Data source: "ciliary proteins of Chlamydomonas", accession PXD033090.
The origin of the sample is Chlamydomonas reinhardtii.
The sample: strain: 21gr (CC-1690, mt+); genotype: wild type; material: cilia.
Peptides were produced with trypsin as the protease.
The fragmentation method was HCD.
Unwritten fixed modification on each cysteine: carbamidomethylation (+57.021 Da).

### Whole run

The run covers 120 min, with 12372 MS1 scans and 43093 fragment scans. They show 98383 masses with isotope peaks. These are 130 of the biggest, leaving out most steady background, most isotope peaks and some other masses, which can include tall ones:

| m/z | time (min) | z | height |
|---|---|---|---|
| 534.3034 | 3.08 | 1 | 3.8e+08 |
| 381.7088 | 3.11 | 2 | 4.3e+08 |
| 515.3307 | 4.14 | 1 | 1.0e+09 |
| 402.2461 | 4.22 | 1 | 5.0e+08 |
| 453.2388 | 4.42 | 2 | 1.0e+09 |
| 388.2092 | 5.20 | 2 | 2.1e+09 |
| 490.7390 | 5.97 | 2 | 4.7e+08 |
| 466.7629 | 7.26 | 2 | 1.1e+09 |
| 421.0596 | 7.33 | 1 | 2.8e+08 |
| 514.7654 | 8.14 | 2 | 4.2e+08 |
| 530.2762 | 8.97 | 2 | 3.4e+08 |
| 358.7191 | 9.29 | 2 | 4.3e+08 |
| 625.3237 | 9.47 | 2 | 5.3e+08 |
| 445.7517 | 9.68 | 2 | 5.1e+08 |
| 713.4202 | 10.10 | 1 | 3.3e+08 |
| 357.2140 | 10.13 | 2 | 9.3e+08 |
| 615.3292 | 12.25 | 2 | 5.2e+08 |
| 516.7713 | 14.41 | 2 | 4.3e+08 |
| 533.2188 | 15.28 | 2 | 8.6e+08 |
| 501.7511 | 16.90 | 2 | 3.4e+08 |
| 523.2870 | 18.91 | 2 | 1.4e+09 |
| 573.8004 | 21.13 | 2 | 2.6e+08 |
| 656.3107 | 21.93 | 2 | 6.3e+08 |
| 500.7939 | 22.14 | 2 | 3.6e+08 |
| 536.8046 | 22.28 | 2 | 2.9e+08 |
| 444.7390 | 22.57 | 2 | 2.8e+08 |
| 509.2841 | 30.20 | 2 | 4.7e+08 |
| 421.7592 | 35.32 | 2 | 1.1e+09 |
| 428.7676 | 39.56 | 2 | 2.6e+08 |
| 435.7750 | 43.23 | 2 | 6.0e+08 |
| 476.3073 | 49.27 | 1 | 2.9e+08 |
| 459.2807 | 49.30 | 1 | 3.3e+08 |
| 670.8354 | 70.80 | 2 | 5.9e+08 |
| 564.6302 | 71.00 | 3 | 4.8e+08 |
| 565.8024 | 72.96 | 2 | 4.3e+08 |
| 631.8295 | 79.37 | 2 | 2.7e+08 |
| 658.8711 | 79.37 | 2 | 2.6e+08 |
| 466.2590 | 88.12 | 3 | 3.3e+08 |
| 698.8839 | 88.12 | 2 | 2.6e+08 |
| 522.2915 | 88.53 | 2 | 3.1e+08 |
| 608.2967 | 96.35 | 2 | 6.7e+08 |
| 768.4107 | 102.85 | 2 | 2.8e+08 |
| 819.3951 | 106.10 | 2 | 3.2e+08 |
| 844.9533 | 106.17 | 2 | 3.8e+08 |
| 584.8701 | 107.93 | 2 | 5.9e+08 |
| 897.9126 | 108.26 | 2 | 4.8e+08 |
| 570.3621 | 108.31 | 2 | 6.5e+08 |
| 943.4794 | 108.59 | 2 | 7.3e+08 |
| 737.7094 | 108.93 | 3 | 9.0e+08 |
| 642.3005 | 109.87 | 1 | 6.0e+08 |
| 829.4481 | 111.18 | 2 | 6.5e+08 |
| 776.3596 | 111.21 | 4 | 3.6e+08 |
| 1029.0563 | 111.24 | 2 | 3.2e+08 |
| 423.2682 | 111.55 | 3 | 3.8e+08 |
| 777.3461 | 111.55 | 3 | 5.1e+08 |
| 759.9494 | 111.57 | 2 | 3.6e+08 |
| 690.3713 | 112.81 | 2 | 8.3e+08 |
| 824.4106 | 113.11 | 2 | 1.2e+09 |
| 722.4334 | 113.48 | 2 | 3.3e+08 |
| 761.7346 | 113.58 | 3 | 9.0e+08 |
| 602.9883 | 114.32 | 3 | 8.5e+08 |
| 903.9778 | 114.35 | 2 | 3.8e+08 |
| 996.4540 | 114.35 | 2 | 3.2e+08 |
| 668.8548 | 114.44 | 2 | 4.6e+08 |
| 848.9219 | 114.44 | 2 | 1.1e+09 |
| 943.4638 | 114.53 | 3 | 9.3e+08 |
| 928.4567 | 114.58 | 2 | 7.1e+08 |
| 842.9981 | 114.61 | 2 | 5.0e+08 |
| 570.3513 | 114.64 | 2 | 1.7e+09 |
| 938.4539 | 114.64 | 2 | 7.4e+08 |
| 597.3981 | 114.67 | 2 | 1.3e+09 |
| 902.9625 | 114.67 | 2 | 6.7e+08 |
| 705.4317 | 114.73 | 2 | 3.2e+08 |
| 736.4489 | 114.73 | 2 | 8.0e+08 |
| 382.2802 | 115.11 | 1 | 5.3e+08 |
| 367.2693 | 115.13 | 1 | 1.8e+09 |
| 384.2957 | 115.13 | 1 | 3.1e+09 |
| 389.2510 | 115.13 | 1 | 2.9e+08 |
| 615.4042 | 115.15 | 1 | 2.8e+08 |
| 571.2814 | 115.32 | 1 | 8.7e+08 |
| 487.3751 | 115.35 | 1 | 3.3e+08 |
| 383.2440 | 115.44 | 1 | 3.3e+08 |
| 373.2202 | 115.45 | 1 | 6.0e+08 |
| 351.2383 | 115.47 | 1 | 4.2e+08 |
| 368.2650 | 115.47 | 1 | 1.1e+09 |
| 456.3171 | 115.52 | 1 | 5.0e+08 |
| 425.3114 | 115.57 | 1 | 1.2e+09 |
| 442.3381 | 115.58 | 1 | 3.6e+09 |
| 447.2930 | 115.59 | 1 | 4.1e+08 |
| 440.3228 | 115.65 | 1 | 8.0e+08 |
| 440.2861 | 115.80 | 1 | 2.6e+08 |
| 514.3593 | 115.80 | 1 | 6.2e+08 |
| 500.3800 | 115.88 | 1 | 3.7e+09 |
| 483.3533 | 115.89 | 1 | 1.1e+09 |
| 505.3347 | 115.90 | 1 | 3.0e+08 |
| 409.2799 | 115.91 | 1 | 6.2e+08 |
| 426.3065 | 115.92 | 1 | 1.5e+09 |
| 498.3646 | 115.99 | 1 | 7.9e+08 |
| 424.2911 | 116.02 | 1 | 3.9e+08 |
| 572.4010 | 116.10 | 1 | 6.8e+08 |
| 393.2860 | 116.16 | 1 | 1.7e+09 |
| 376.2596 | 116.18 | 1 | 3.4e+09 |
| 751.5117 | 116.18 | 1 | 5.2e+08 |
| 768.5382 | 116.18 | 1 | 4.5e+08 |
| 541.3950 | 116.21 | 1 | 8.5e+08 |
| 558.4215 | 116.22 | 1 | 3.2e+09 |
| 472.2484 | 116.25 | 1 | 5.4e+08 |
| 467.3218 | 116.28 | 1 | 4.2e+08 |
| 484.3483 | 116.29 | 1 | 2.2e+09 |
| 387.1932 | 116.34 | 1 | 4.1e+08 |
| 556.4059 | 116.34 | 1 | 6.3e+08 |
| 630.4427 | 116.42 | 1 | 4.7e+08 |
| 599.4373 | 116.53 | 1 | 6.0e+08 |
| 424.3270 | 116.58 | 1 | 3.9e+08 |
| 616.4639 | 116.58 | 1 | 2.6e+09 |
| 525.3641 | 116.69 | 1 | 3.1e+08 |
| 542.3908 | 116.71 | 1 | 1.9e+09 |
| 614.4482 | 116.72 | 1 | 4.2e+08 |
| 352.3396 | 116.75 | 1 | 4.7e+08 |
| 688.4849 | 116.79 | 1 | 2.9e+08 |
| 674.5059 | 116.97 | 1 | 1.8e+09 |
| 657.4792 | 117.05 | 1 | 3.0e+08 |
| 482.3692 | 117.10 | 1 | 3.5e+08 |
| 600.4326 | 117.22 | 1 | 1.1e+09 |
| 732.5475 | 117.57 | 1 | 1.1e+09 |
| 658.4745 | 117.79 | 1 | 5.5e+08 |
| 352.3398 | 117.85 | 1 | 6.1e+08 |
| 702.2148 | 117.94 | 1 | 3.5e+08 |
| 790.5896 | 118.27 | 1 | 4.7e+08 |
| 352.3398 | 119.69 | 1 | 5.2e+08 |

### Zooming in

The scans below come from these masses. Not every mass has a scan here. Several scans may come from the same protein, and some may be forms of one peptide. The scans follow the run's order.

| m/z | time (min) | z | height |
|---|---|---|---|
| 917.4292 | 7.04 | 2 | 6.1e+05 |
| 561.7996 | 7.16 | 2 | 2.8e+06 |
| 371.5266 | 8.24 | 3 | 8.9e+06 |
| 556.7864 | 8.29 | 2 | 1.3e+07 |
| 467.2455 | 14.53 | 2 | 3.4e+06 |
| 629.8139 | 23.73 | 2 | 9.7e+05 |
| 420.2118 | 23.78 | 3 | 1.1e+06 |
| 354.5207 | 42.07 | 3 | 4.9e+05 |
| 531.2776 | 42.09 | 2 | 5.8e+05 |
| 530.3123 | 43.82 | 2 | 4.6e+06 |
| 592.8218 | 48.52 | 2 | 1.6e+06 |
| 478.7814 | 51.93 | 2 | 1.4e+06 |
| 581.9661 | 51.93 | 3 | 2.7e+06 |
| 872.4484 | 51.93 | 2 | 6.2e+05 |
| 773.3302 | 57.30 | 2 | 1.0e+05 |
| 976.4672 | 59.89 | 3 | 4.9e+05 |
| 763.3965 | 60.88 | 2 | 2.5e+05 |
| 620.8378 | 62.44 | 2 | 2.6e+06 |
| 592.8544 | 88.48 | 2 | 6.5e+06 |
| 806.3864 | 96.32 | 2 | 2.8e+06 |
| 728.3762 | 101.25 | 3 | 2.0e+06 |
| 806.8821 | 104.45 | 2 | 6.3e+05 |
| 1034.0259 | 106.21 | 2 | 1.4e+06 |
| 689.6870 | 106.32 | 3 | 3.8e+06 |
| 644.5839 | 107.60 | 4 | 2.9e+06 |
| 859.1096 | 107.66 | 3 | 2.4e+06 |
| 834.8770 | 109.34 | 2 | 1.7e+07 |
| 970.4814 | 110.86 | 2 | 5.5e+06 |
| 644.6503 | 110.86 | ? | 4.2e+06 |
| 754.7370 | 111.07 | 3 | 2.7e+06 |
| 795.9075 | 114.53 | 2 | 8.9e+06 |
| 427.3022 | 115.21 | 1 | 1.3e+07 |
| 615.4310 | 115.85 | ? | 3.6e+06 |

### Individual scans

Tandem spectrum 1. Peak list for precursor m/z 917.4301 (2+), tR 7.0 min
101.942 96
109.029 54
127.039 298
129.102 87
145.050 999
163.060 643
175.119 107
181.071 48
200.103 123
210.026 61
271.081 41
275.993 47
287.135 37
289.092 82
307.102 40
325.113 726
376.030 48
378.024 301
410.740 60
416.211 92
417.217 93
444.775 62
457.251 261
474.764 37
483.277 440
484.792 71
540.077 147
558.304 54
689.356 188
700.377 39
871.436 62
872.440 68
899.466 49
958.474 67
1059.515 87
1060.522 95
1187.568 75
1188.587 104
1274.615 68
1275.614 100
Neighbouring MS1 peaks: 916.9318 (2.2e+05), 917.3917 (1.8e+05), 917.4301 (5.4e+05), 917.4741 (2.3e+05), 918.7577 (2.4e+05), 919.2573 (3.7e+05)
Peak assignments:
| m/z | ion |
|---|---|
| 175.119 | y1 |
| 200.103 | b2 |
| 287.135 | b3 |
| 457.251 | y5 |
| 558.304 | y6 |
| 700.377 | y8 |
| 871.436 | y11 |
| 872.440 | y11 13C |
| 958.474 | y12 |
| 1059.515 | y13 |
| 1060.522 | y13 13C |
| 1187.568 | y15 |
| 1274.615 | y16 |
| 1275.614 | y16 13C |
Interpretation: AQSSGGASGATSGGGAATPGGAR as its M+1 isotope
Conf.: confident
From: Uncharacterized protein (CHLRE_01g046324v5, A0A2K3E7R8)

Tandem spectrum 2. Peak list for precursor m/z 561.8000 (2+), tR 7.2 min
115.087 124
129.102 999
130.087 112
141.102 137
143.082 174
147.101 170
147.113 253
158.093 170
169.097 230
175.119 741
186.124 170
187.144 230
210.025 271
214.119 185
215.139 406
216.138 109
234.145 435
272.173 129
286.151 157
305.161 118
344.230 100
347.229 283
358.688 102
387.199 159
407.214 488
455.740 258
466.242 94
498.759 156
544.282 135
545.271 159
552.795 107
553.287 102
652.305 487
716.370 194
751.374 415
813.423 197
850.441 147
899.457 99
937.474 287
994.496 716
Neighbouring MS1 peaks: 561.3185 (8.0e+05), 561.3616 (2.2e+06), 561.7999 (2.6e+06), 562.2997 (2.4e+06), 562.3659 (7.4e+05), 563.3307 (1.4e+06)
Peak assignments:
| m/z | ion |
|---|---|
| 158.093 | y1-17 |
| 169.097 | b2-17 |
| 175.119 | y1 |
| 186.124 | b2 |
| 466.242 | y3 |
| 552.795 | precursor-18^2 |
| 553.287 | precursor-17^2 |
| 652.305 | y5 |
| 751.374 | y6 |
| 850.441 | y7 |
| 937.474 | y8 |
| 994.496 | y9 |
Interpretation: KGSVVGEQYR
Conf.: confident
From: Uncharacterized protein (CHLRE_11g475150v5, A8JFQ9)

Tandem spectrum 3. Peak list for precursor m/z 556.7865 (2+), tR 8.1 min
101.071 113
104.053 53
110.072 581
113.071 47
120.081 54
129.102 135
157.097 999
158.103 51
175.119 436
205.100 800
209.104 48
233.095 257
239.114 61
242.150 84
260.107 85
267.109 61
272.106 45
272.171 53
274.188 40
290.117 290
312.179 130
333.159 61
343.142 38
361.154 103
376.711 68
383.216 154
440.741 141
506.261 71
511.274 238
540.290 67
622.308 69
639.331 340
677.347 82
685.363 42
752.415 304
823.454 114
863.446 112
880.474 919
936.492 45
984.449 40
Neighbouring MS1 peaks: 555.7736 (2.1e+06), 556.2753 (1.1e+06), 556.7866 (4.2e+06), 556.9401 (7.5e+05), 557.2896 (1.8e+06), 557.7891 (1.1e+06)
Peak assignments:
| m/z | ion |
|---|---|
| 101.071 | immonium Q |
| 104.053 | immonium M |
| 110.072 | immonium H |
| 175.119 | y1 |
| 205.100 | a2 |
| 209.104 | AH internal |
| 233.095 | b2 |
| 242.150 | LQ internal |
| 260.107 | MGA internal |
| 272.106 | b3-18 |
| 290.117 | b3 |
| 312.179 | y2 |
| 333.159 | a4 |
| 343.142 | b4-18 |
| 361.154 | b4 |
| 376.711 | y6^2 |
| 383.216 | y3 |
| 440.741 | y8^2 |
| 506.261 | y9^2 |
| 511.274 | y4 |
| 622.308 | y5-17 |
| 639.331 | y5 |
| 752.415 | y6 |
| 823.454 | y7 |
| 863.446 | y8-17 |
| 880.474 | y8 |
Interpretation: TMGALQQAHR
Conf.: confident
From: Uncharacterized protein (CHLRE_09g389150v5, A0A2K3DDM6)

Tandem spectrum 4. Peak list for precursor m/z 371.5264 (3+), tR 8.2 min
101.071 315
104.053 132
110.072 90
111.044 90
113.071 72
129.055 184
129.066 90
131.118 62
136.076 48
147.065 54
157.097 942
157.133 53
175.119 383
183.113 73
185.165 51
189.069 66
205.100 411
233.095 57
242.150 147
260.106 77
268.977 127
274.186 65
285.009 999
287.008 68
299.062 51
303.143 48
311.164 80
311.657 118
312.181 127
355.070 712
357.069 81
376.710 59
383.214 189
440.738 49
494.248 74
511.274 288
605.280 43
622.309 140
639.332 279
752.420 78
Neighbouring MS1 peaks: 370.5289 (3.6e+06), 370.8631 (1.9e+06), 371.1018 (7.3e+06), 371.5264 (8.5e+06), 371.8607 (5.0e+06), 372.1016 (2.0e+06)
The same neutral mass as scan 3, at another charge and at about the same time. Recurring here: that scan's y1, y2, y3, y4, y5, y6, y6^2 and y8^2.
Peak assignments:
| m/z | ion |
|---|---|
| 101.071 | immonium Q |
| 104.053 | immonium M |
| 110.072 | immonium H |
| 175.119 | y1 |
| 205.100 | a2 |
| 233.095 | b2 |
| 242.150 | GAL internal |
| 260.106 | MGA internal |
| 311.657 | y5-17^2 |
| 312.181 | y2 |
| 376.710 | y6^2 |
| 383.214 | y3 |
| 440.738 | y8^2 |
| 494.248 | y4-17 |
| 511.274 | y4 |
| 622.309 | y5-17 |
| 639.332 | y5 |
| 752.420 | y6 |
Interpretation: TMGALQQAHR
Conf.: confident
From: Uncharacterized protein (CHLRE_09g389150v5, A0A2K3DDM6)

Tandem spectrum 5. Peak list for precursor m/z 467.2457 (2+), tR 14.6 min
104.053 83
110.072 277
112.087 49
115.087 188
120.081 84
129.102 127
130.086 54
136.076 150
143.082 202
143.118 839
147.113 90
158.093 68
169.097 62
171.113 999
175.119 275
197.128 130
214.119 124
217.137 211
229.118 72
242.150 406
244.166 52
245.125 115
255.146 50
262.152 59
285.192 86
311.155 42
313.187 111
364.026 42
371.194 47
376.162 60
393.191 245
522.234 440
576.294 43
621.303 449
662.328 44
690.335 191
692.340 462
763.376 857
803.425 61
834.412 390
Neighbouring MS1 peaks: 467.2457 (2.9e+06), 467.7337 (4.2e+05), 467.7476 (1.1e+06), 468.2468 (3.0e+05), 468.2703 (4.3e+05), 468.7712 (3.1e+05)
Peak assignments:
| m/z | ion |
|---|---|
| 104.053 | immonium M |
| 112.087 | immonium R-17 |
| 115.087 | AA-28 internal |
| 143.082 | AA internal |
| 143.118 | a2 |
| 158.093 | y1-17 |
| 171.113 | b2 |
| 175.119 | y1 |
| 214.119 | AAA internal |
| 229.118 | VE internal |
| 242.150 | b3 |
| 245.125 | y2-17 |
| 262.152 | y2 |
| 285.192 | a4 |
| 311.155 | y5^2 |
| 313.187 | b4 |
| 371.194 | AAVE internal |
| 376.162 | y3-17 |
| 393.191 | y3 |
| 522.234 | y4 |
| 621.303 | y5 |
| 692.340 | y6 |
| 763.376 | y7 |
| 834.412 | y8 |
Interpretation: VAAAVEMSR
Conf.: confident
From: Uncharacterized protein (CHLRE_11g475150v5, A8JFQ9)

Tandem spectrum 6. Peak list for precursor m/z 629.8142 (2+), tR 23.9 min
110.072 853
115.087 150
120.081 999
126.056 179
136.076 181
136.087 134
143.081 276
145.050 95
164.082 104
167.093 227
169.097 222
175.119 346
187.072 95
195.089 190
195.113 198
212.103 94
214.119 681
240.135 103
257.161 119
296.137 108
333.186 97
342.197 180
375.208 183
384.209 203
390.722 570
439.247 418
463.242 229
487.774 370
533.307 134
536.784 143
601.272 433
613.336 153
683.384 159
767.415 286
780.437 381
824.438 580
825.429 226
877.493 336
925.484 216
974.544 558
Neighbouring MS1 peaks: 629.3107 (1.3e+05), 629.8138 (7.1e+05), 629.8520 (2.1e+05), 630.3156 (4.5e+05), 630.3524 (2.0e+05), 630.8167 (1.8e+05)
Peak assignments:
| m/z | ion |
|---|---|
| 110.072 | immonium H |
| 120.081 | immonium F |
| 167.093 | GH-28 internal |
| 175.119 | y1 |
| 187.072 | b2 |
| 195.089 | GH internal |
| 296.137 | TGH internal |
| 333.186 | y3 |
| 375.208 | y7-18^2 |
| 384.209 | y7^2 |
| 463.242 | y9^2 |
| 533.307 | y5 |
| 536.784 | y10^2 |
| 613.336 | y6-17 |
| 767.415 | y7 |
| 824.438 | y8 |
| 925.484 | y9 |
Interpretation: ADFTGHPSISAR
Conf.: confident
From: Uncharacterized protein (CHLRE_11g475150v5, A8JFQ9)

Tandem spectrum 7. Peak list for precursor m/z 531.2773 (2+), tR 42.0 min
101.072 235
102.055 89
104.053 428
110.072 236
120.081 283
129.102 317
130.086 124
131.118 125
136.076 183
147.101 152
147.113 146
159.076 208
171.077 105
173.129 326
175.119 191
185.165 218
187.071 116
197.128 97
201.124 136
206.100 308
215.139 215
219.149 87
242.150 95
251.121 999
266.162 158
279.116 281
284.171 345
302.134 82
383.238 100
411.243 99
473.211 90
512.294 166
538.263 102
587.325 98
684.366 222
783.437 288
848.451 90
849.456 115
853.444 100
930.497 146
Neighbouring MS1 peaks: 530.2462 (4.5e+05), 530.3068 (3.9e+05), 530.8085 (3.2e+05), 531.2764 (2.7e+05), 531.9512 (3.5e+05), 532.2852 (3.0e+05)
Peak assignments:
| m/z | ion |
|---|---|
| 104.053 | immonium M |
| 110.072 | immonium H |
| 120.081 | immonium F |
| 129.102 | y1-18 |
| 130.086 | y1-17 |
| 147.113 | y1 |
| 251.121 | a2 |
| 266.162 | y2-18 |
| 279.116 | b2 |
| 284.171 | y2 |
| 302.134 | VSD internal |
| 383.238 | y3 |
| 684.366 | y6 |
| 783.437 | y7 |
| 930.497 | y8 |
Interpretation: MFVSDVVHK
Conf.: confident
From: Serpin domain-containing protein (CHLRE_16g679550v5, A0A2K3CV60)

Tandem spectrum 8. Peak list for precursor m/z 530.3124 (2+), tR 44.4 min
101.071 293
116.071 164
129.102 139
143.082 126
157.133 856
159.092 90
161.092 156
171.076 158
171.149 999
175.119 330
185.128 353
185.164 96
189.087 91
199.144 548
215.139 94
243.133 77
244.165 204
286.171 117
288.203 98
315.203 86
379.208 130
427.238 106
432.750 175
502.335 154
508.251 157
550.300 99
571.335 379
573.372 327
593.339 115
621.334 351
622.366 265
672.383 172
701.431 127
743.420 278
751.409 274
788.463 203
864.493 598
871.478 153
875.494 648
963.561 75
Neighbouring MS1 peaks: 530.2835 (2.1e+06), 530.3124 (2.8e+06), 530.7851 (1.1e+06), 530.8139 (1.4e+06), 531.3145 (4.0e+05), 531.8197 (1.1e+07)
Peak assignments:
| m/z | ion |
|---|---|
| 101.071 | immonium Q |
| 157.133 | a2 |
| 175.119 | y1 |
| 185.128 | b2 |
| 244.165 | a3 |
| 288.203 | y2 |
| 502.335 | y4 |
| 573.372 | y5 |
| 701.431 | y6 |
| 788.463 | y7 |
| 875.494 | y8 |
Interpretation: ALSSQATLLR
Conf.: confident
From: Uncharacterized protein (CHLRE_09g389150v5, A0A2K3DDM6)

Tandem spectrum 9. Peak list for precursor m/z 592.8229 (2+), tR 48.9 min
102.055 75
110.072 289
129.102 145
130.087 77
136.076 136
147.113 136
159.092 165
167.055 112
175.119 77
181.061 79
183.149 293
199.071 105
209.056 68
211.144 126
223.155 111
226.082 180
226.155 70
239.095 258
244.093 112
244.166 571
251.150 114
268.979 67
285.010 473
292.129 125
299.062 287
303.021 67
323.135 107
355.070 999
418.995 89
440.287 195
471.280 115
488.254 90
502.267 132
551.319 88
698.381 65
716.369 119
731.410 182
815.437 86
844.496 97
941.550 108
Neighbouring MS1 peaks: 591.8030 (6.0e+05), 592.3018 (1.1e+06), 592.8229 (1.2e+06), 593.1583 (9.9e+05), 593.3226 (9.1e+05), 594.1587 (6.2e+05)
Peak assignments:
| m/z | ion |
|---|---|
| 102.055 | a1 |
| 129.102 | y1-18 |
| 130.087 | y1-17 |
| 136.076 | immonium Y |
| 147.113 | y1 |
| 226.082 | b2-18 |
| 226.155 | y2-18 |
| 244.093 | b2 |
| 244.166 | y2 |
| 323.135 | b3-18 |
| 440.287 | y4 |
| 471.280 | y8^2 |
| 488.254 | NPLY internal |
| 502.267 | PLYQ internal |
| 551.319 | y5-17 |
| 731.410 | y6 |
| 844.496 | y7 |
| 941.550 | y8 |
Interpretation: ENPLYQPVPK
Conf.: confident
From: Uncharacterized protein (CHLRE_09g389150v5, A0A2K3DDM6)

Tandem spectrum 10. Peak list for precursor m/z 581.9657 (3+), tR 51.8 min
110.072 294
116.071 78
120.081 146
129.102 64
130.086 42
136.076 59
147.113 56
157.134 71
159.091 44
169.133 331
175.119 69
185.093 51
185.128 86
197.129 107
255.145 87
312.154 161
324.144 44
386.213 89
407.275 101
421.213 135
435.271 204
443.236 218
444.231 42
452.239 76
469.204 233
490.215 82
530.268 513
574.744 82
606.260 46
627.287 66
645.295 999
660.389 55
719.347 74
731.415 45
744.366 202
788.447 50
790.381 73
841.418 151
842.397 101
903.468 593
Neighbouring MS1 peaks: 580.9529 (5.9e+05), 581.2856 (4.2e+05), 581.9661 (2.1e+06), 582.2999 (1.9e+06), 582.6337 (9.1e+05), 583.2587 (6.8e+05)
Peak assignments:
| m/z | ion |
|---|---|
| 110.072 | immonium H |
| 157.134 | a2 |
| 169.133 | PV-28 internal |
| 175.119 | y1 |
| 185.128 | b2 |
| 197.129 | PV internal |
| 255.145 | y2-17 |
| 312.154 | DPV internal |
| 386.213 | y4 |
| 407.275 | a4 |
| 421.213 | y9^2 |
| 435.271 | b4 |
| 443.236 | y5 |
| 452.239 | b10^2 |
| 469.204 | PGAAGD internal |
| 530.268 | y6 |
| 627.287 | y7-18 |
| 645.295 | y7 |
| 660.389 | b7 |
| 731.415 | b8 |
| 744.366 | y8 |
| 788.447 | b9 |
| 841.418 | y9 |
| 903.468 | b10 |
Interpretation: LALHPGAAGDPVDSGGGPR
Conf.: confident
From: Uncharacterized protein (CHLRE_13g564400v5, A8HRH3)

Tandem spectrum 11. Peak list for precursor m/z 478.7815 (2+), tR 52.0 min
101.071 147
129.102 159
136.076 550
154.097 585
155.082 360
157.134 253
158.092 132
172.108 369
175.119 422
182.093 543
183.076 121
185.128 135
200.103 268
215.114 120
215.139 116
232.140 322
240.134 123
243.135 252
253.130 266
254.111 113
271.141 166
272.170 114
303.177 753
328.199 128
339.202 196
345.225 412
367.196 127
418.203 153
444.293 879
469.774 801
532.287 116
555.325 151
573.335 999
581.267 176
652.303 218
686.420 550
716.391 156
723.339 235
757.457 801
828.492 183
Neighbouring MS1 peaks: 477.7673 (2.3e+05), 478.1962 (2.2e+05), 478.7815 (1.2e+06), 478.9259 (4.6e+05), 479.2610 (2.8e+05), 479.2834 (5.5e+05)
Peak assignments:
| m/z | ion |
|---|---|
| 101.071 | a1 |
| 157.134 | AL-28 internal |
| 158.092 | y1-17 |
| 172.108 | a2 |
| 175.119 | y1 |
| 182.093 | b2-18 |
| 183.076 | b2-17 |
| 185.128 | AL internal |
| 200.103 | b2 |
| 215.114 | y2-17 |
| 215.139 | LE-28 internal |
| 232.140 | y2 |
| 243.135 | LE internal |
| 253.130 | b3-18 |
| 254.111 | b3-17 |
| 271.141 | b3 |
| 328.199 | y3-17 |
| 345.225 | y3 |
| 367.196 | b4-17 |
| 444.293 | y4 |
| 469.774 | precursor-18^2 |
| 555.325 | y5-18 |
| 573.335 | y5 |
| 686.420 | y6 |
| 757.457 | y7 |
| 828.492 | y8 |
Interpretation: QAALEVLGR
Conf.: probable
Likely also present: EKELLVAAYDQR/3 at m/z 478.93, with y2 303.177, y3 418.203, y4 581.267, y5 652.303, y6 723.339

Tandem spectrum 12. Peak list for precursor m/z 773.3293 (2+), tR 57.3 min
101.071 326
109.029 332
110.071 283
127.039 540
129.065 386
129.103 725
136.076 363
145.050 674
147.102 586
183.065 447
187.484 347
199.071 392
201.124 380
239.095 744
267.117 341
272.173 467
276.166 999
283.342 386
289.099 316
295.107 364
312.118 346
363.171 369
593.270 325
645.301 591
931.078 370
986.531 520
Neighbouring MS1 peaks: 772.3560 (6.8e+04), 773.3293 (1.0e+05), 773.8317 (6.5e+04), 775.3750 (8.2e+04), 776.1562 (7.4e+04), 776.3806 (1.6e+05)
Peak assignments:
| m/z | ion |
|---|---|
| 101.071 | immonium Q |
| 136.076 | immonium Y |
| 267.117 | a2 |
| 276.166 | y2 |
| 295.107 | b2 |
| 593.270 | y5 |
Interpretation: MYCQEQLMADTR
Conf.: probable
From: Uncharacterized protein (CHLRE_01g046324v5, A0A2K3E7R8)

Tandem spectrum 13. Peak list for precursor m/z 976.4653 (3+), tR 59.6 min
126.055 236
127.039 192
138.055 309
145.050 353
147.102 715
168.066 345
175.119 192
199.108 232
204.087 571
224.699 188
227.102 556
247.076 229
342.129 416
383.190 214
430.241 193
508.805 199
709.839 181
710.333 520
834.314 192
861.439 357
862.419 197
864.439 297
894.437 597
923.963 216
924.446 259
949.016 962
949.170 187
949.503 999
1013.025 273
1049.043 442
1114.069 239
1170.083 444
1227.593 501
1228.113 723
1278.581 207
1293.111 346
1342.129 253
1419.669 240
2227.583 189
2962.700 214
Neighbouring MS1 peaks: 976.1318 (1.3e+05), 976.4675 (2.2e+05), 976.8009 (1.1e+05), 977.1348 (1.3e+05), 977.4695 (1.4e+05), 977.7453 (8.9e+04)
Peak assignments:
| m/z | ion |
|---|---|
| 175.119 | y1 |
| 247.076 | b2 |
| 508.805 | y9^2 |
| 949.016 | y18^2 |
| 1013.025 | y19^2 |
| 1170.083 | y23^2 |
| 1227.593 | y24^2 |
Interpretation: MDPEDGGEAQPTAQHSTASPPTVPRPPR as its M+1 isotope
Conf.: probable
From: Uncharacterized protein (CHLRE_09g389150v5, A0A2K3DDM6)

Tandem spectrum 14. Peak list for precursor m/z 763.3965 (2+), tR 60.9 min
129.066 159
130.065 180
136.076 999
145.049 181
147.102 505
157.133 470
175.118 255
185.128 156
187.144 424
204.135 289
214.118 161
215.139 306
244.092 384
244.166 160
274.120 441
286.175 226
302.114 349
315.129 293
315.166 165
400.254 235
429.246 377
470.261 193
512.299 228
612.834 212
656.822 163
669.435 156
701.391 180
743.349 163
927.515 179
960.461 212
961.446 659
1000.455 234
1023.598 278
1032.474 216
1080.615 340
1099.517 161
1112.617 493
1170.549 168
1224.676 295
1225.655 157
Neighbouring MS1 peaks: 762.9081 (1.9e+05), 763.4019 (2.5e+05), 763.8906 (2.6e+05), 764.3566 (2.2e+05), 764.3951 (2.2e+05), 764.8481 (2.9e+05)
Peak assignments:
| m/z | ion |
|---|---|
| 204.135 | y2 |
| 274.120 | a2 |
| 286.175 | y3-17 |
| 302.114 | b2 |
| 400.254 | y4 |
| 512.299 | y9^2 |
| 612.834 | y12^2 |
| 669.435 | y6 |
| 1023.598 | y9 |
| 1080.615 | y10 |
| 1224.676 | y12 |
Interpretation: DWGSGPQELRPVGK
Conf.: probable
From: Serpin domain-containing protein (CHLRE_16g679550v5, A0A2K3CV60)

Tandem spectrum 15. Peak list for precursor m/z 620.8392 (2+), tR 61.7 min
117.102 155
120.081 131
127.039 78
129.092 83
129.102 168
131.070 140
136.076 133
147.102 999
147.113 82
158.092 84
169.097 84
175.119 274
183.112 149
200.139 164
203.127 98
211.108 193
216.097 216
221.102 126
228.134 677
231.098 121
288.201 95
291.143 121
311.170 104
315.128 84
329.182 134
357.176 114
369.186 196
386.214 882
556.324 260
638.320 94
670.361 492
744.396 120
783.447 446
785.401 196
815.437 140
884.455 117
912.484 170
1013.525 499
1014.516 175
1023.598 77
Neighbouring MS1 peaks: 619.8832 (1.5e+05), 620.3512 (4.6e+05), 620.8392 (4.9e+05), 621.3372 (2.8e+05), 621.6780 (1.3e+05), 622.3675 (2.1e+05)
Peak assignments:
| m/z | ion |
|---|---|
| 158.092 | y1-17 |
| 175.119 | y1 |
| 200.139 | a2 |
| 211.108 | b2-17 |
| 216.097 | NT internal |
| 228.134 | b2 |
| 231.098 | TE internal |
| 311.170 | b3-18 |
| 329.182 | b3 |
| 357.176 | ELN internal |
| 369.186 | y4-17 |
| 386.214 | y4 |
| 556.324 | y6 |
| 670.361 | y7 |
| 783.447 | y8 |
| 912.484 | y9 |
| 1013.525 | y10 |
Interpretation: LNTELNGLPGGR
Conf.: confident
From: Uncharacterized protein (CHLRE_09g389150v5, A0A2K3DDM6)

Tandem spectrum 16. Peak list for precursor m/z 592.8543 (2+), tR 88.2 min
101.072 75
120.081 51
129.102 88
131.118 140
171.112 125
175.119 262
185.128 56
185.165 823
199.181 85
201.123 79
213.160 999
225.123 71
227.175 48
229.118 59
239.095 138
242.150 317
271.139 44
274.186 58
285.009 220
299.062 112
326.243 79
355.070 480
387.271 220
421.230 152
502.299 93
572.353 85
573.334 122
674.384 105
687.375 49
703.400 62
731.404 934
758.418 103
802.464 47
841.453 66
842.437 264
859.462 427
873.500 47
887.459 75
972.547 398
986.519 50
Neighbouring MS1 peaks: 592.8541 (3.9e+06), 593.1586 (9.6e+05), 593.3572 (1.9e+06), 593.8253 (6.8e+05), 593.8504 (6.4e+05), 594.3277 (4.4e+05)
Peak assignments:
| m/z | ion |
|---|---|
| 101.072 | immonium Q |
| 175.119 | y1 |
| 185.165 | a2 |
| 199.181 | LL-28 internal |
| 213.160 | b2 |
| 227.175 | LL internal |
| 229.118 | DL internal |
| 242.150 | LQ internal |
| 274.186 | y2 |
| 326.243 | b3 |
| 387.271 | y3 |
| 421.230 | y8-18^2 |
| 502.299 | y4 |
| 573.334 | y5 |
| 674.384 | y6 |
| 731.404 | y7 |
| 841.453 | y8-18 |
| 842.437 | y8-17 |
| 859.462 | y8 |
| 972.547 | y9 |
Interpretation: VLLQGTADLVR
Conf.: confident
From: Uncharacterized protein (CHLRE_09g389150v5, A0A2K3DDM6)
Likely also present: LSVEADINGLR/2 at m/z 593.83, with b2 201.123, y5 572.353, y6 687.375, y7 758.418, y8 887.459, y9 986.519

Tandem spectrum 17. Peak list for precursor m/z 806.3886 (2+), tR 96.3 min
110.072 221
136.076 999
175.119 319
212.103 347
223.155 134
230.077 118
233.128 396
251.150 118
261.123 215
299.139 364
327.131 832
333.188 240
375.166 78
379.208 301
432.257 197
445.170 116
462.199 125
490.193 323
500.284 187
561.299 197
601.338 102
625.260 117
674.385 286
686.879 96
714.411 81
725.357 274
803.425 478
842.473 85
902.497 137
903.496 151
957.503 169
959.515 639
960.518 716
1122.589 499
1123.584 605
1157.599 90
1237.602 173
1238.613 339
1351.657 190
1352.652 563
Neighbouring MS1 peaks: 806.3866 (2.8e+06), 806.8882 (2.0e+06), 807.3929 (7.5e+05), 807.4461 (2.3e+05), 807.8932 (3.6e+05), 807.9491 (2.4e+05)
Peak assignments:
| m/z | ion |
|---|---|
| 136.076 | immonium Y |
| 175.119 | y1 |
| 212.103 | PN internal |
| 230.077 | ND internal |
| 233.128 | a2 |
| 261.123 | b2 |
| 327.131 | PND internal |
| 333.188 | y3 |
| 375.166 | b3 |
| 432.257 | y4 |
| 462.199 | a4 |
| 490.193 | b4 |
| 561.299 | y5 |
| 674.385 | y6 |
| 803.425 | y7 |
| 902.497 | y8 |
| 903.496 | y8 13C |
| 959.515 | y9 |
| 960.518 | y9 13C |
| 1122.589 | y10 |
| 1123.584 | y10 13C |
| 1237.602 | y11 |
| 1351.657 | y12 |
Interpretation: YPNDYGVELEVSAR
Conf.: confident
From: Uncharacterized protein (CHLRE_13g564400v5, A8HRH3)

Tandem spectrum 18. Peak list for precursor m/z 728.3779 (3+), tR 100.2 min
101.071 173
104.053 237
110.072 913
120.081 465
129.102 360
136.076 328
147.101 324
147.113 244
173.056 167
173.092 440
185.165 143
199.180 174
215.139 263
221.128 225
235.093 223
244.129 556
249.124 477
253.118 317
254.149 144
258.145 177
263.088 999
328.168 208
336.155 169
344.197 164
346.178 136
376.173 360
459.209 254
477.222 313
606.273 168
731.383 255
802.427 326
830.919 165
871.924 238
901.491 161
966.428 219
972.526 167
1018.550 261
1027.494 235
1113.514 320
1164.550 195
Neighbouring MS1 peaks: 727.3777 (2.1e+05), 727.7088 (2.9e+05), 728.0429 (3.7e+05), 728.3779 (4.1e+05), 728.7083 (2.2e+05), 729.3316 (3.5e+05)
Peak assignments: no assignments
Interpretation: no peptide assigned

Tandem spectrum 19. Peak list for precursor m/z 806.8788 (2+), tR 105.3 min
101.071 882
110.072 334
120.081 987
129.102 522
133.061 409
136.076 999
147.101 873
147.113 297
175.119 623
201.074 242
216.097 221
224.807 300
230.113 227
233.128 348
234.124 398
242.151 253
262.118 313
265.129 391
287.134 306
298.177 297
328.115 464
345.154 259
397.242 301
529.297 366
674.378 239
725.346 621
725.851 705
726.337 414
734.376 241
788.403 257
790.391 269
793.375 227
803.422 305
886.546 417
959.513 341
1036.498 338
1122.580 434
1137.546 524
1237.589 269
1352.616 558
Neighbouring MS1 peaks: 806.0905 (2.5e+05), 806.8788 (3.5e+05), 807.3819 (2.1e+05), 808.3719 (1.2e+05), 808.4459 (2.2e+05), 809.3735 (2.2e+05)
Against scan 17, the neutral mass is about 0.98 Da heavier. The peaks in common include scan 17's y1, y6, y7, y9, y10 and y11. Moved by the same mass: scan 17's y12 to 1352.616.
Peak assignments:
| m/z | ion |
|---|---|
| 136.076 | immonium Y |
| 175.119 | y1 |
| 233.128 | a2 |
| 328.115 | PN(+0.98)D internal |
| 674.378 | y6 |
| 725.346 | y13^2 |
| 725.851 | y13^2 13C |
| 803.422 | y7 |
| 959.513 | y9 |
| 1122.580 | y10 |
| 1237.589 | y11 |
| 1352.616 | y12 |
Interpretation: YPN(+0.98)DYGVELEVSAR
Conf.: confident
From: Uncharacterized protein (CHLRE_13g564400v5, A8HRH3)

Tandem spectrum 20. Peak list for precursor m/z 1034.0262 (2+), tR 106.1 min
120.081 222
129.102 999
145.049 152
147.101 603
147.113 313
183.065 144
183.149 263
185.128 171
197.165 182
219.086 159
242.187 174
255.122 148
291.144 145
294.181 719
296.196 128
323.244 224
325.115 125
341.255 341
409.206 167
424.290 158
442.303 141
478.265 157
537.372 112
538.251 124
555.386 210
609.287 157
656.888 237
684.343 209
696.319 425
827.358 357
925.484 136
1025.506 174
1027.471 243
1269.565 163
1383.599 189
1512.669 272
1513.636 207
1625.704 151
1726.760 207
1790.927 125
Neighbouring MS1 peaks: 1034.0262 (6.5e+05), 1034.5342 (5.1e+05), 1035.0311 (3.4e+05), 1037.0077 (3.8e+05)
Peak assignments:
| m/z | ion |
|---|---|
| 120.081 | immonium F |
| 129.102 | y1-18 |
| 147.113 | y1 |
| 242.187 | b2 |
| 294.181 | y2 |
| 323.244 | b3-18 |
| 341.255 | b3 |
| 409.206 | y3 |
| 424.290 | b4-18 |
| 442.303 | b4 |
| 537.372 | b5-18 |
| 538.251 | y4 |
| 555.386 | b5 |
| 609.287 | y5 |
| 696.319 | y6 |
| 827.358 | y7 |
| 1025.506 | precursor-17^2 |
| 1027.471 | y9 |
| 1269.565 | y11 |
| 1512.669 | y13 |
Interpretation: KLVTLENNQSLMSAEDFK
Conf.: confident
From: Uncharacterized protein (CHLRE_13g564400v5, A8HRH3)

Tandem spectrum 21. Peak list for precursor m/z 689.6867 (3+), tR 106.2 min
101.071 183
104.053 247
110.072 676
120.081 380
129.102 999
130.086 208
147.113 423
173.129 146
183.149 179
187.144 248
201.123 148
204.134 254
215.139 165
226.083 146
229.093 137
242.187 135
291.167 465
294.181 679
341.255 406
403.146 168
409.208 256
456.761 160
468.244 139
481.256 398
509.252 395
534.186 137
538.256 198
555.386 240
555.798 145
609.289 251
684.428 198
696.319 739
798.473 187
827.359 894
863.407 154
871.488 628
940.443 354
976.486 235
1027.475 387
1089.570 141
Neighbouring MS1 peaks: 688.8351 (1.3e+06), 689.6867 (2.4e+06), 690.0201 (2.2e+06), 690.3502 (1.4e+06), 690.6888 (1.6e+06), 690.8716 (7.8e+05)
Same neutral mass as scan 20, at another charge and at about the same time. The peaks in common include that scan's y1, y2, y3, y4, y5, y6, y7 and y9.
Peak assignments:
| m/z | ion |
|---|---|
| 101.071 | immonium Q |
| 104.053 | immonium M |
| 120.081 | immonium F |
| 129.102 | y1-18 |
| 130.086 | y1-17 |
| 147.113 | y1 |
| 173.129 | VT-28 internal |
| 187.144 | TL-28 internal |
| 201.123 | VT internal |
| 215.139 | TL internal |
| 229.093 | NN internal |
| 242.187 | b2 |
| 294.181 | y2 |
| 341.255 | b3 |
| 403.146 | SAED internal |
| 409.208 | y3 |
| 456.761 | b8^2 |
| 538.256 | y4 |
| 555.386 | b5 |
| 555.798 | b10-17^2 |
| 609.289 | y5 |
| 684.428 | b6 |
| 696.319 | y6 |
| 798.473 | b7 |
| 827.359 | y7 |
| 940.443 | y8 |
| 1027.475 | y9 |
Interpretation: KLVTLENNQSLMSAEDFK
Conf.: confident
From: Uncharacterized protein (CHLRE_13g564400v5, A8HRH3)

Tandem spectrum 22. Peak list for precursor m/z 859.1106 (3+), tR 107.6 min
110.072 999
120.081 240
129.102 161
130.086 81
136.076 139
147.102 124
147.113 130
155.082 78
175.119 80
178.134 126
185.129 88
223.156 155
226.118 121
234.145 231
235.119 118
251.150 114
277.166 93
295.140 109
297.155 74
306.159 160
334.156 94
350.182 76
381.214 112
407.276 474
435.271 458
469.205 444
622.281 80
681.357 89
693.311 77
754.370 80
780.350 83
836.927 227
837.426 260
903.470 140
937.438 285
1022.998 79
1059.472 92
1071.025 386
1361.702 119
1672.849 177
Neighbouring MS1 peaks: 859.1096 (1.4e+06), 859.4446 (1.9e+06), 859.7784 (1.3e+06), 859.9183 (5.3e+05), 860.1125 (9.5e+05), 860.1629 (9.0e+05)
Compared with scan 10, this peptide measures about 831.43 Da heavier. Shared peaks include that scan's b2, b4 and b10. Shifted by that mass, divided by the ion's charge: that scan's y6 to 1361.702 (y13 here), y9 to 1672.849 (y16 here), y9^2 to 836.927 (y16^2 here).
Peak assignments:
| m/z | ion |
|---|---|
| 110.072 | immonium H |
| 120.081 | immonium F |
| 129.102 | y1-18 |
| 130.086 | y1-17 |
| 147.113 | y1 |
| 155.082 | PG internal |
| 185.129 | b2 |
| 223.156 | LH-28 internal |
| 226.118 | PGA internal |
| 234.145 | y2 |
| 235.119 | HP internal |
| 251.150 | LH internal |
| 297.155 | PGAA internal |
| 381.214 | y3 |
| 407.276 | a4 |
| 435.271 | b4 |
| 469.205 | PGAAGD internal |
| 681.357 | y13^2 |
| 836.927 | y16^2 |
| 837.426 | y16^2 13C |
| 903.470 | b10 |
| 1071.025 | y22^2 |
| 1361.702 | y13 |
| 1672.849 | y16 |
Interpretation: LALHPGAAGDPVDSGGGPRPVCLFSK
Conf.: probable
From: Uncharacterized protein (CHLRE_13g564400v5, A8HRH3)

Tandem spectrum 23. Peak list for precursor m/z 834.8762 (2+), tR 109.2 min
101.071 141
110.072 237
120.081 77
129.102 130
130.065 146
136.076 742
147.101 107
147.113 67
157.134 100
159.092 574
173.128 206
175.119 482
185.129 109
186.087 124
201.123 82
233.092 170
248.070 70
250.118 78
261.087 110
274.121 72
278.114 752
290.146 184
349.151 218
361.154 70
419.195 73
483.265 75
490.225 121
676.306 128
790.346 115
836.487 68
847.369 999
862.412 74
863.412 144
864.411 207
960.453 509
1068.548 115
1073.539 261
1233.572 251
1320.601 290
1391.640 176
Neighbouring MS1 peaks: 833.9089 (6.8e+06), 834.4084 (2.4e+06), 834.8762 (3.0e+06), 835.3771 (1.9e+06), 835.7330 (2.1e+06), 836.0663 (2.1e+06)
Peak assignments:
| m/z | ion |
|---|---|
| 136.076 | immonium Y |
| 159.092 | immonium W |
| 175.119 | y1 |
| 186.087 | NA internal |
| 248.070 | SC internal |
| 250.118 | a2 |
| 261.087 | b2-17 |
| 274.121 | CL internal |
| 278.114 | b2 |
| 290.146 | y2 |
| 349.151 | b3 |
| 361.154 | SCL internal |
| 490.225 | y4 |
| 676.306 | y5 |
| 790.346 | y6 |
| 847.369 | y7 |
| 960.453 | y8 |
| 1073.539 | y9 |
| 1233.572 | y10 |
| 1320.601 | y11 |
| 1391.640 | y12 |
Interpretation: YNASCLIGNWAEDR
Conf.: confident
From: Uncharacterized protein (CHLRE_13g564400v5, A8HRH3)

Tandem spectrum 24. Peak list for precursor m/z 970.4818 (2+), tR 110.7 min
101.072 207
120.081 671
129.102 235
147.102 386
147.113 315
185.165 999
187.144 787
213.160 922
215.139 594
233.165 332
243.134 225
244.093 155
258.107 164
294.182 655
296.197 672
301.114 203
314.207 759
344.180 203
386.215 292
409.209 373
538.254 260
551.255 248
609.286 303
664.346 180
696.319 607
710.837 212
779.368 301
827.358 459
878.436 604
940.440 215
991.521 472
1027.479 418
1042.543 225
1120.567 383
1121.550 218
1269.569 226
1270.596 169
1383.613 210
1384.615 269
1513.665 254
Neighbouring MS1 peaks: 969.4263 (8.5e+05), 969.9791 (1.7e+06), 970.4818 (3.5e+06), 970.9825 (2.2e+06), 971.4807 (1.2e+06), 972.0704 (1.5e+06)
Peak assignments:
| m/z | ion |
|---|---|
| 101.072 | immonium Q |
| 120.081 | immonium F |
| 129.102 | y1-18 |
| 147.113 | y1 |
| 185.165 | a2 |
| 187.144 | TL-28 internal |
| 213.160 | b2 |
| 215.139 | TL internal |
| 243.134 | LE internal |
| 244.093 | EN internal |
| 294.182 | y2 |
| 296.197 | b3-18 |
| 314.207 | b3 |
| 344.180 | TLE internal |
| 409.209 | y3 |
| 538.254 | y4 |
| 609.286 | y5 |
| 696.319 | y6 |
| 827.358 | y7 |
| 940.440 | y8 |
| 1027.479 | y9 |
| 1269.569 | y11 |
| 1383.613 | y12 |
| 1384.615 | y12 13C |
Interpretation: LVTLENNQSLMSAEDFK as its M+1 isotope
Conf.: confident
From: Uncharacterized protein (CHLRE_13g564400v5, A8HRH3)

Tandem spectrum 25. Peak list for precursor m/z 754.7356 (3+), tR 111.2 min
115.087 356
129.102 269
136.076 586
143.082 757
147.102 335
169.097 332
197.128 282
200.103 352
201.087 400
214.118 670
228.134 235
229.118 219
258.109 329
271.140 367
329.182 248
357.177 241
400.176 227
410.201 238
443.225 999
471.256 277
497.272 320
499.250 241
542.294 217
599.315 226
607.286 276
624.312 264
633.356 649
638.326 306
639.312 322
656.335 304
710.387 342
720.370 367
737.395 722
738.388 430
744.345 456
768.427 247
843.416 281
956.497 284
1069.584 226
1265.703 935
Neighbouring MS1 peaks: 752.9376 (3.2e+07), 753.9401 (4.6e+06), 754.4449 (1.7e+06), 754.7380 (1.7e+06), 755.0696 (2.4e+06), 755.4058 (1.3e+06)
Peak assignments:
| m/z | ion |
|---|---|
| 115.087 | a2 |
| 129.102 | y1-18 |
| 143.082 | b2 |
| 200.103 | AAG internal |
| 214.118 | b3 |
| 258.109 | AEG internal |
| 271.140 | AAGA internal |
| 357.177 | AEGV internal |
| 471.256 | a6 |
| 499.250 | b6 |
| 607.286 | y5 |
| 633.356 | y11^2 |
| 744.345 | y6 |
| 768.427 | y15^2 |
| 843.416 | y7 |
| 956.497 | y8 |
| 1069.584 | y9 |
| 1265.703 | y11 |
Interpretation: AAAEGVEVAAGAPVLLVHCATQK
Conf.: confident
From: Uncharacterized protein (CHLRE_13g564400v5, A8HRH3)

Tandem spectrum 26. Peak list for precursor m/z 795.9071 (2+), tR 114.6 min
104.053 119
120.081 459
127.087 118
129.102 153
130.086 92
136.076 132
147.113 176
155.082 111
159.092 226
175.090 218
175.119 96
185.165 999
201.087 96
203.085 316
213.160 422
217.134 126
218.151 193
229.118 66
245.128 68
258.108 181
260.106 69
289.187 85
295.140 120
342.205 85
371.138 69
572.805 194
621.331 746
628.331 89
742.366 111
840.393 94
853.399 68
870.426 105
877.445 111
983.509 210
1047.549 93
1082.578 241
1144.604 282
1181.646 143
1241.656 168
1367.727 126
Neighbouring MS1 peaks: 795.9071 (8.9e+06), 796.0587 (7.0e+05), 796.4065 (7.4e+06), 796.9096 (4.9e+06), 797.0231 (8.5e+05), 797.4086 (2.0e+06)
Peak assignments:
| m/z | ion |
|---|---|
| 104.053 | immonium M |
| 120.081 | immonium F |
| 127.087 | PG-28 internal |
| 129.102 | y1-18 |
| 130.086 | y1-17 |
| 147.113 | y1 |
| 155.082 | PG internal |
| 175.090 | a2 |
| 203.085 | b2 |
| 217.134 | FP-28 internal |
| 218.151 | y2 |
| 245.128 | FP internal |
| 258.108 | EQ internal |
| 289.187 | y3 |
| 572.805 | y11^2 |
| 621.331 | y12^2 |
| 877.445 | y8 |
| 1047.549 | y10 |
| 1144.604 | y11 |
| 1241.656 | y12 |
Interpretation: AMFPPGLSMEQLAAK
Conf.: confident
From: Uncharacterized protein (CHLRE_09g389150v5, A0A2K3DDM6)

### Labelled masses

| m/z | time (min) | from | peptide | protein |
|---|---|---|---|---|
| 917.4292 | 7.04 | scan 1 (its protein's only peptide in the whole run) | AQSSGGASGATSGGGAATPGGAR as its M+1 isotope | Uncharacterized protein (A0A2K3E7R8) (rests on one peptide) |
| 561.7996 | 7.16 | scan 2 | KGSVVGEQYR | Uncharacterized protein (A8JFQ9) |
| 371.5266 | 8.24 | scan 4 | TMGALQQAHR | Uncharacterized protein (A0A2K3DDM6) |
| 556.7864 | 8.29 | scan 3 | TMGALQQAHR | Uncharacterized protein (A0A2K3DDM6) |
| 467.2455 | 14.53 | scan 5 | VAAAVEMSR | Uncharacterized protein (A8JFQ9) |
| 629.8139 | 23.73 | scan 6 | ADFTGHPSISAR | Uncharacterized protein (A8JFQ9) |
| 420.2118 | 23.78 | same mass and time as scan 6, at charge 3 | ADFTGHPSISAR | Uncharacterized protein (A8JFQ9) |
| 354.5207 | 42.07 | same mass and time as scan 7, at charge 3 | MFVSDVVHK | Serpin domain-containing protein (A0A2K3CV60) |
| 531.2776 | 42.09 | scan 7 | MFVSDVVHK | Serpin domain-containing protein (A0A2K3CV60) |
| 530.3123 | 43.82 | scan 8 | ALSSQATLLR | Uncharacterized protein (A0A2K3DDM6) |
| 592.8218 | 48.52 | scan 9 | ENPLYQPVPK | Uncharacterized protein (A0A2K3DDM6) |
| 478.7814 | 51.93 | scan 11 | QAALEVLGR | - |
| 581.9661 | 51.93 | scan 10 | LALHPGAAGDPVDSGGGPR | Uncharacterized protein (A8HRH3) |
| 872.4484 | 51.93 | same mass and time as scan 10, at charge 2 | LALHPGAAGDPVDSGGGPR | Uncharacterized protein (A8HRH3) |
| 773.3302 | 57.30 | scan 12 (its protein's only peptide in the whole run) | MYCQEQLMADTR | Uncharacterized protein (A0A2K3E7R8) (rests on one peptide) |
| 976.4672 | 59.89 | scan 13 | MDPEDGGEAQPTAQHSTASPPTVPRPPR as its M+1 isotope | Uncharacterized protein (A0A2K3DDM6) |
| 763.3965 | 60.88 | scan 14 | DWGSGPQELRPVGK | Serpin domain-containing protein (A0A2K3CV60) |
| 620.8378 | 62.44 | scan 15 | LNTELNGLPGGR | Uncharacterized protein (A0A2K3DDM6) |
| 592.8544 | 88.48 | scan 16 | VLLQGTADLVR | Uncharacterized protein (A0A2K3DDM6) |
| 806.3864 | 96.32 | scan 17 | YPNDYGVELEVSAR | Uncharacterized protein (A8HRH3) |
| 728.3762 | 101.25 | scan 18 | unknown | - |
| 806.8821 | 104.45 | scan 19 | YPN(+0.98)DYGVELEVSAR | Uncharacterized protein (A8HRH3) |
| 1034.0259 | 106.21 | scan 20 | KLVTLENNQSLMSAEDFK | Uncharacterized protein (A8HRH3) |
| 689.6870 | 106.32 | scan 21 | KLVTLENNQSLMSAEDFK | Uncharacterized protein (A8HRH3) |
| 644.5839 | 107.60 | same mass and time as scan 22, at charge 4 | LALHPGAAGDPVDSGGGPRPVCLFSK | Uncharacterized protein (A8HRH3) |
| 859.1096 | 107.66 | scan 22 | LALHPGAAGDPVDSGGGPRPVCLFSK | Uncharacterized protein (A8HRH3) |
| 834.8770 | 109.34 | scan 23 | YNASCLIGNWAEDR | Uncharacterized protein (A8HRH3) |
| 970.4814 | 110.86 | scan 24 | LVTLENNQSLMSAEDFK as its M+1 isotope | Uncharacterized protein (A8HRH3) |
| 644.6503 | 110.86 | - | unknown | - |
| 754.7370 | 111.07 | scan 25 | AAAEGVEVAAGAPVLLVHCATQK | Uncharacterized protein (A8HRH3) |
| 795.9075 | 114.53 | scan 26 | AMFPPGLSMEQLAAK | Uncharacterized protein (A0A2K3DDM6) |
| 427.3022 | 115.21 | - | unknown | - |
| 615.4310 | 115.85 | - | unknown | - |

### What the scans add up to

- Scans 1 and 12: 2 peptides of Uncharacterized protein (CHLRE_01g046324v5, A0A2K3E7R8). These scans cover residues 297-308 and 864-886 of its 1108 residues.
- Scans 2, 5 and 6: 3 peptides of Uncharacterized protein (CHLRE_11g475150v5, A8JFQ9). These scans cover residues 17-26, 56-64 and 176-187 of its 361 residues.
- Scans 3, 4, 8, 9, 13, 15, 16 and 26: 7 peptides of Uncharacterized protein (CHLRE_09g389150v5, A0A2K3DDM6). These scans cover residues 318-352, 376-415, 449-459 and 520-529 of its 1287 residues.
- Scans 7 and 14: 2 peptides of Serpin domain-containing protein (CHLRE_16g679550v5, A0A2K3CV60). These scans cover residues 265-278 and 321-329 of its 332 residues.
- Scans 10, 17, 19, 20, 21, 22, 23, 24 and 25: 7 peptides of Uncharacterized protein (CHLRE_13g564400v5, A8HRH3). These scans cover residues 7-20, 147-172, 212-234, 243-256 and 334-351 of its 403 residues.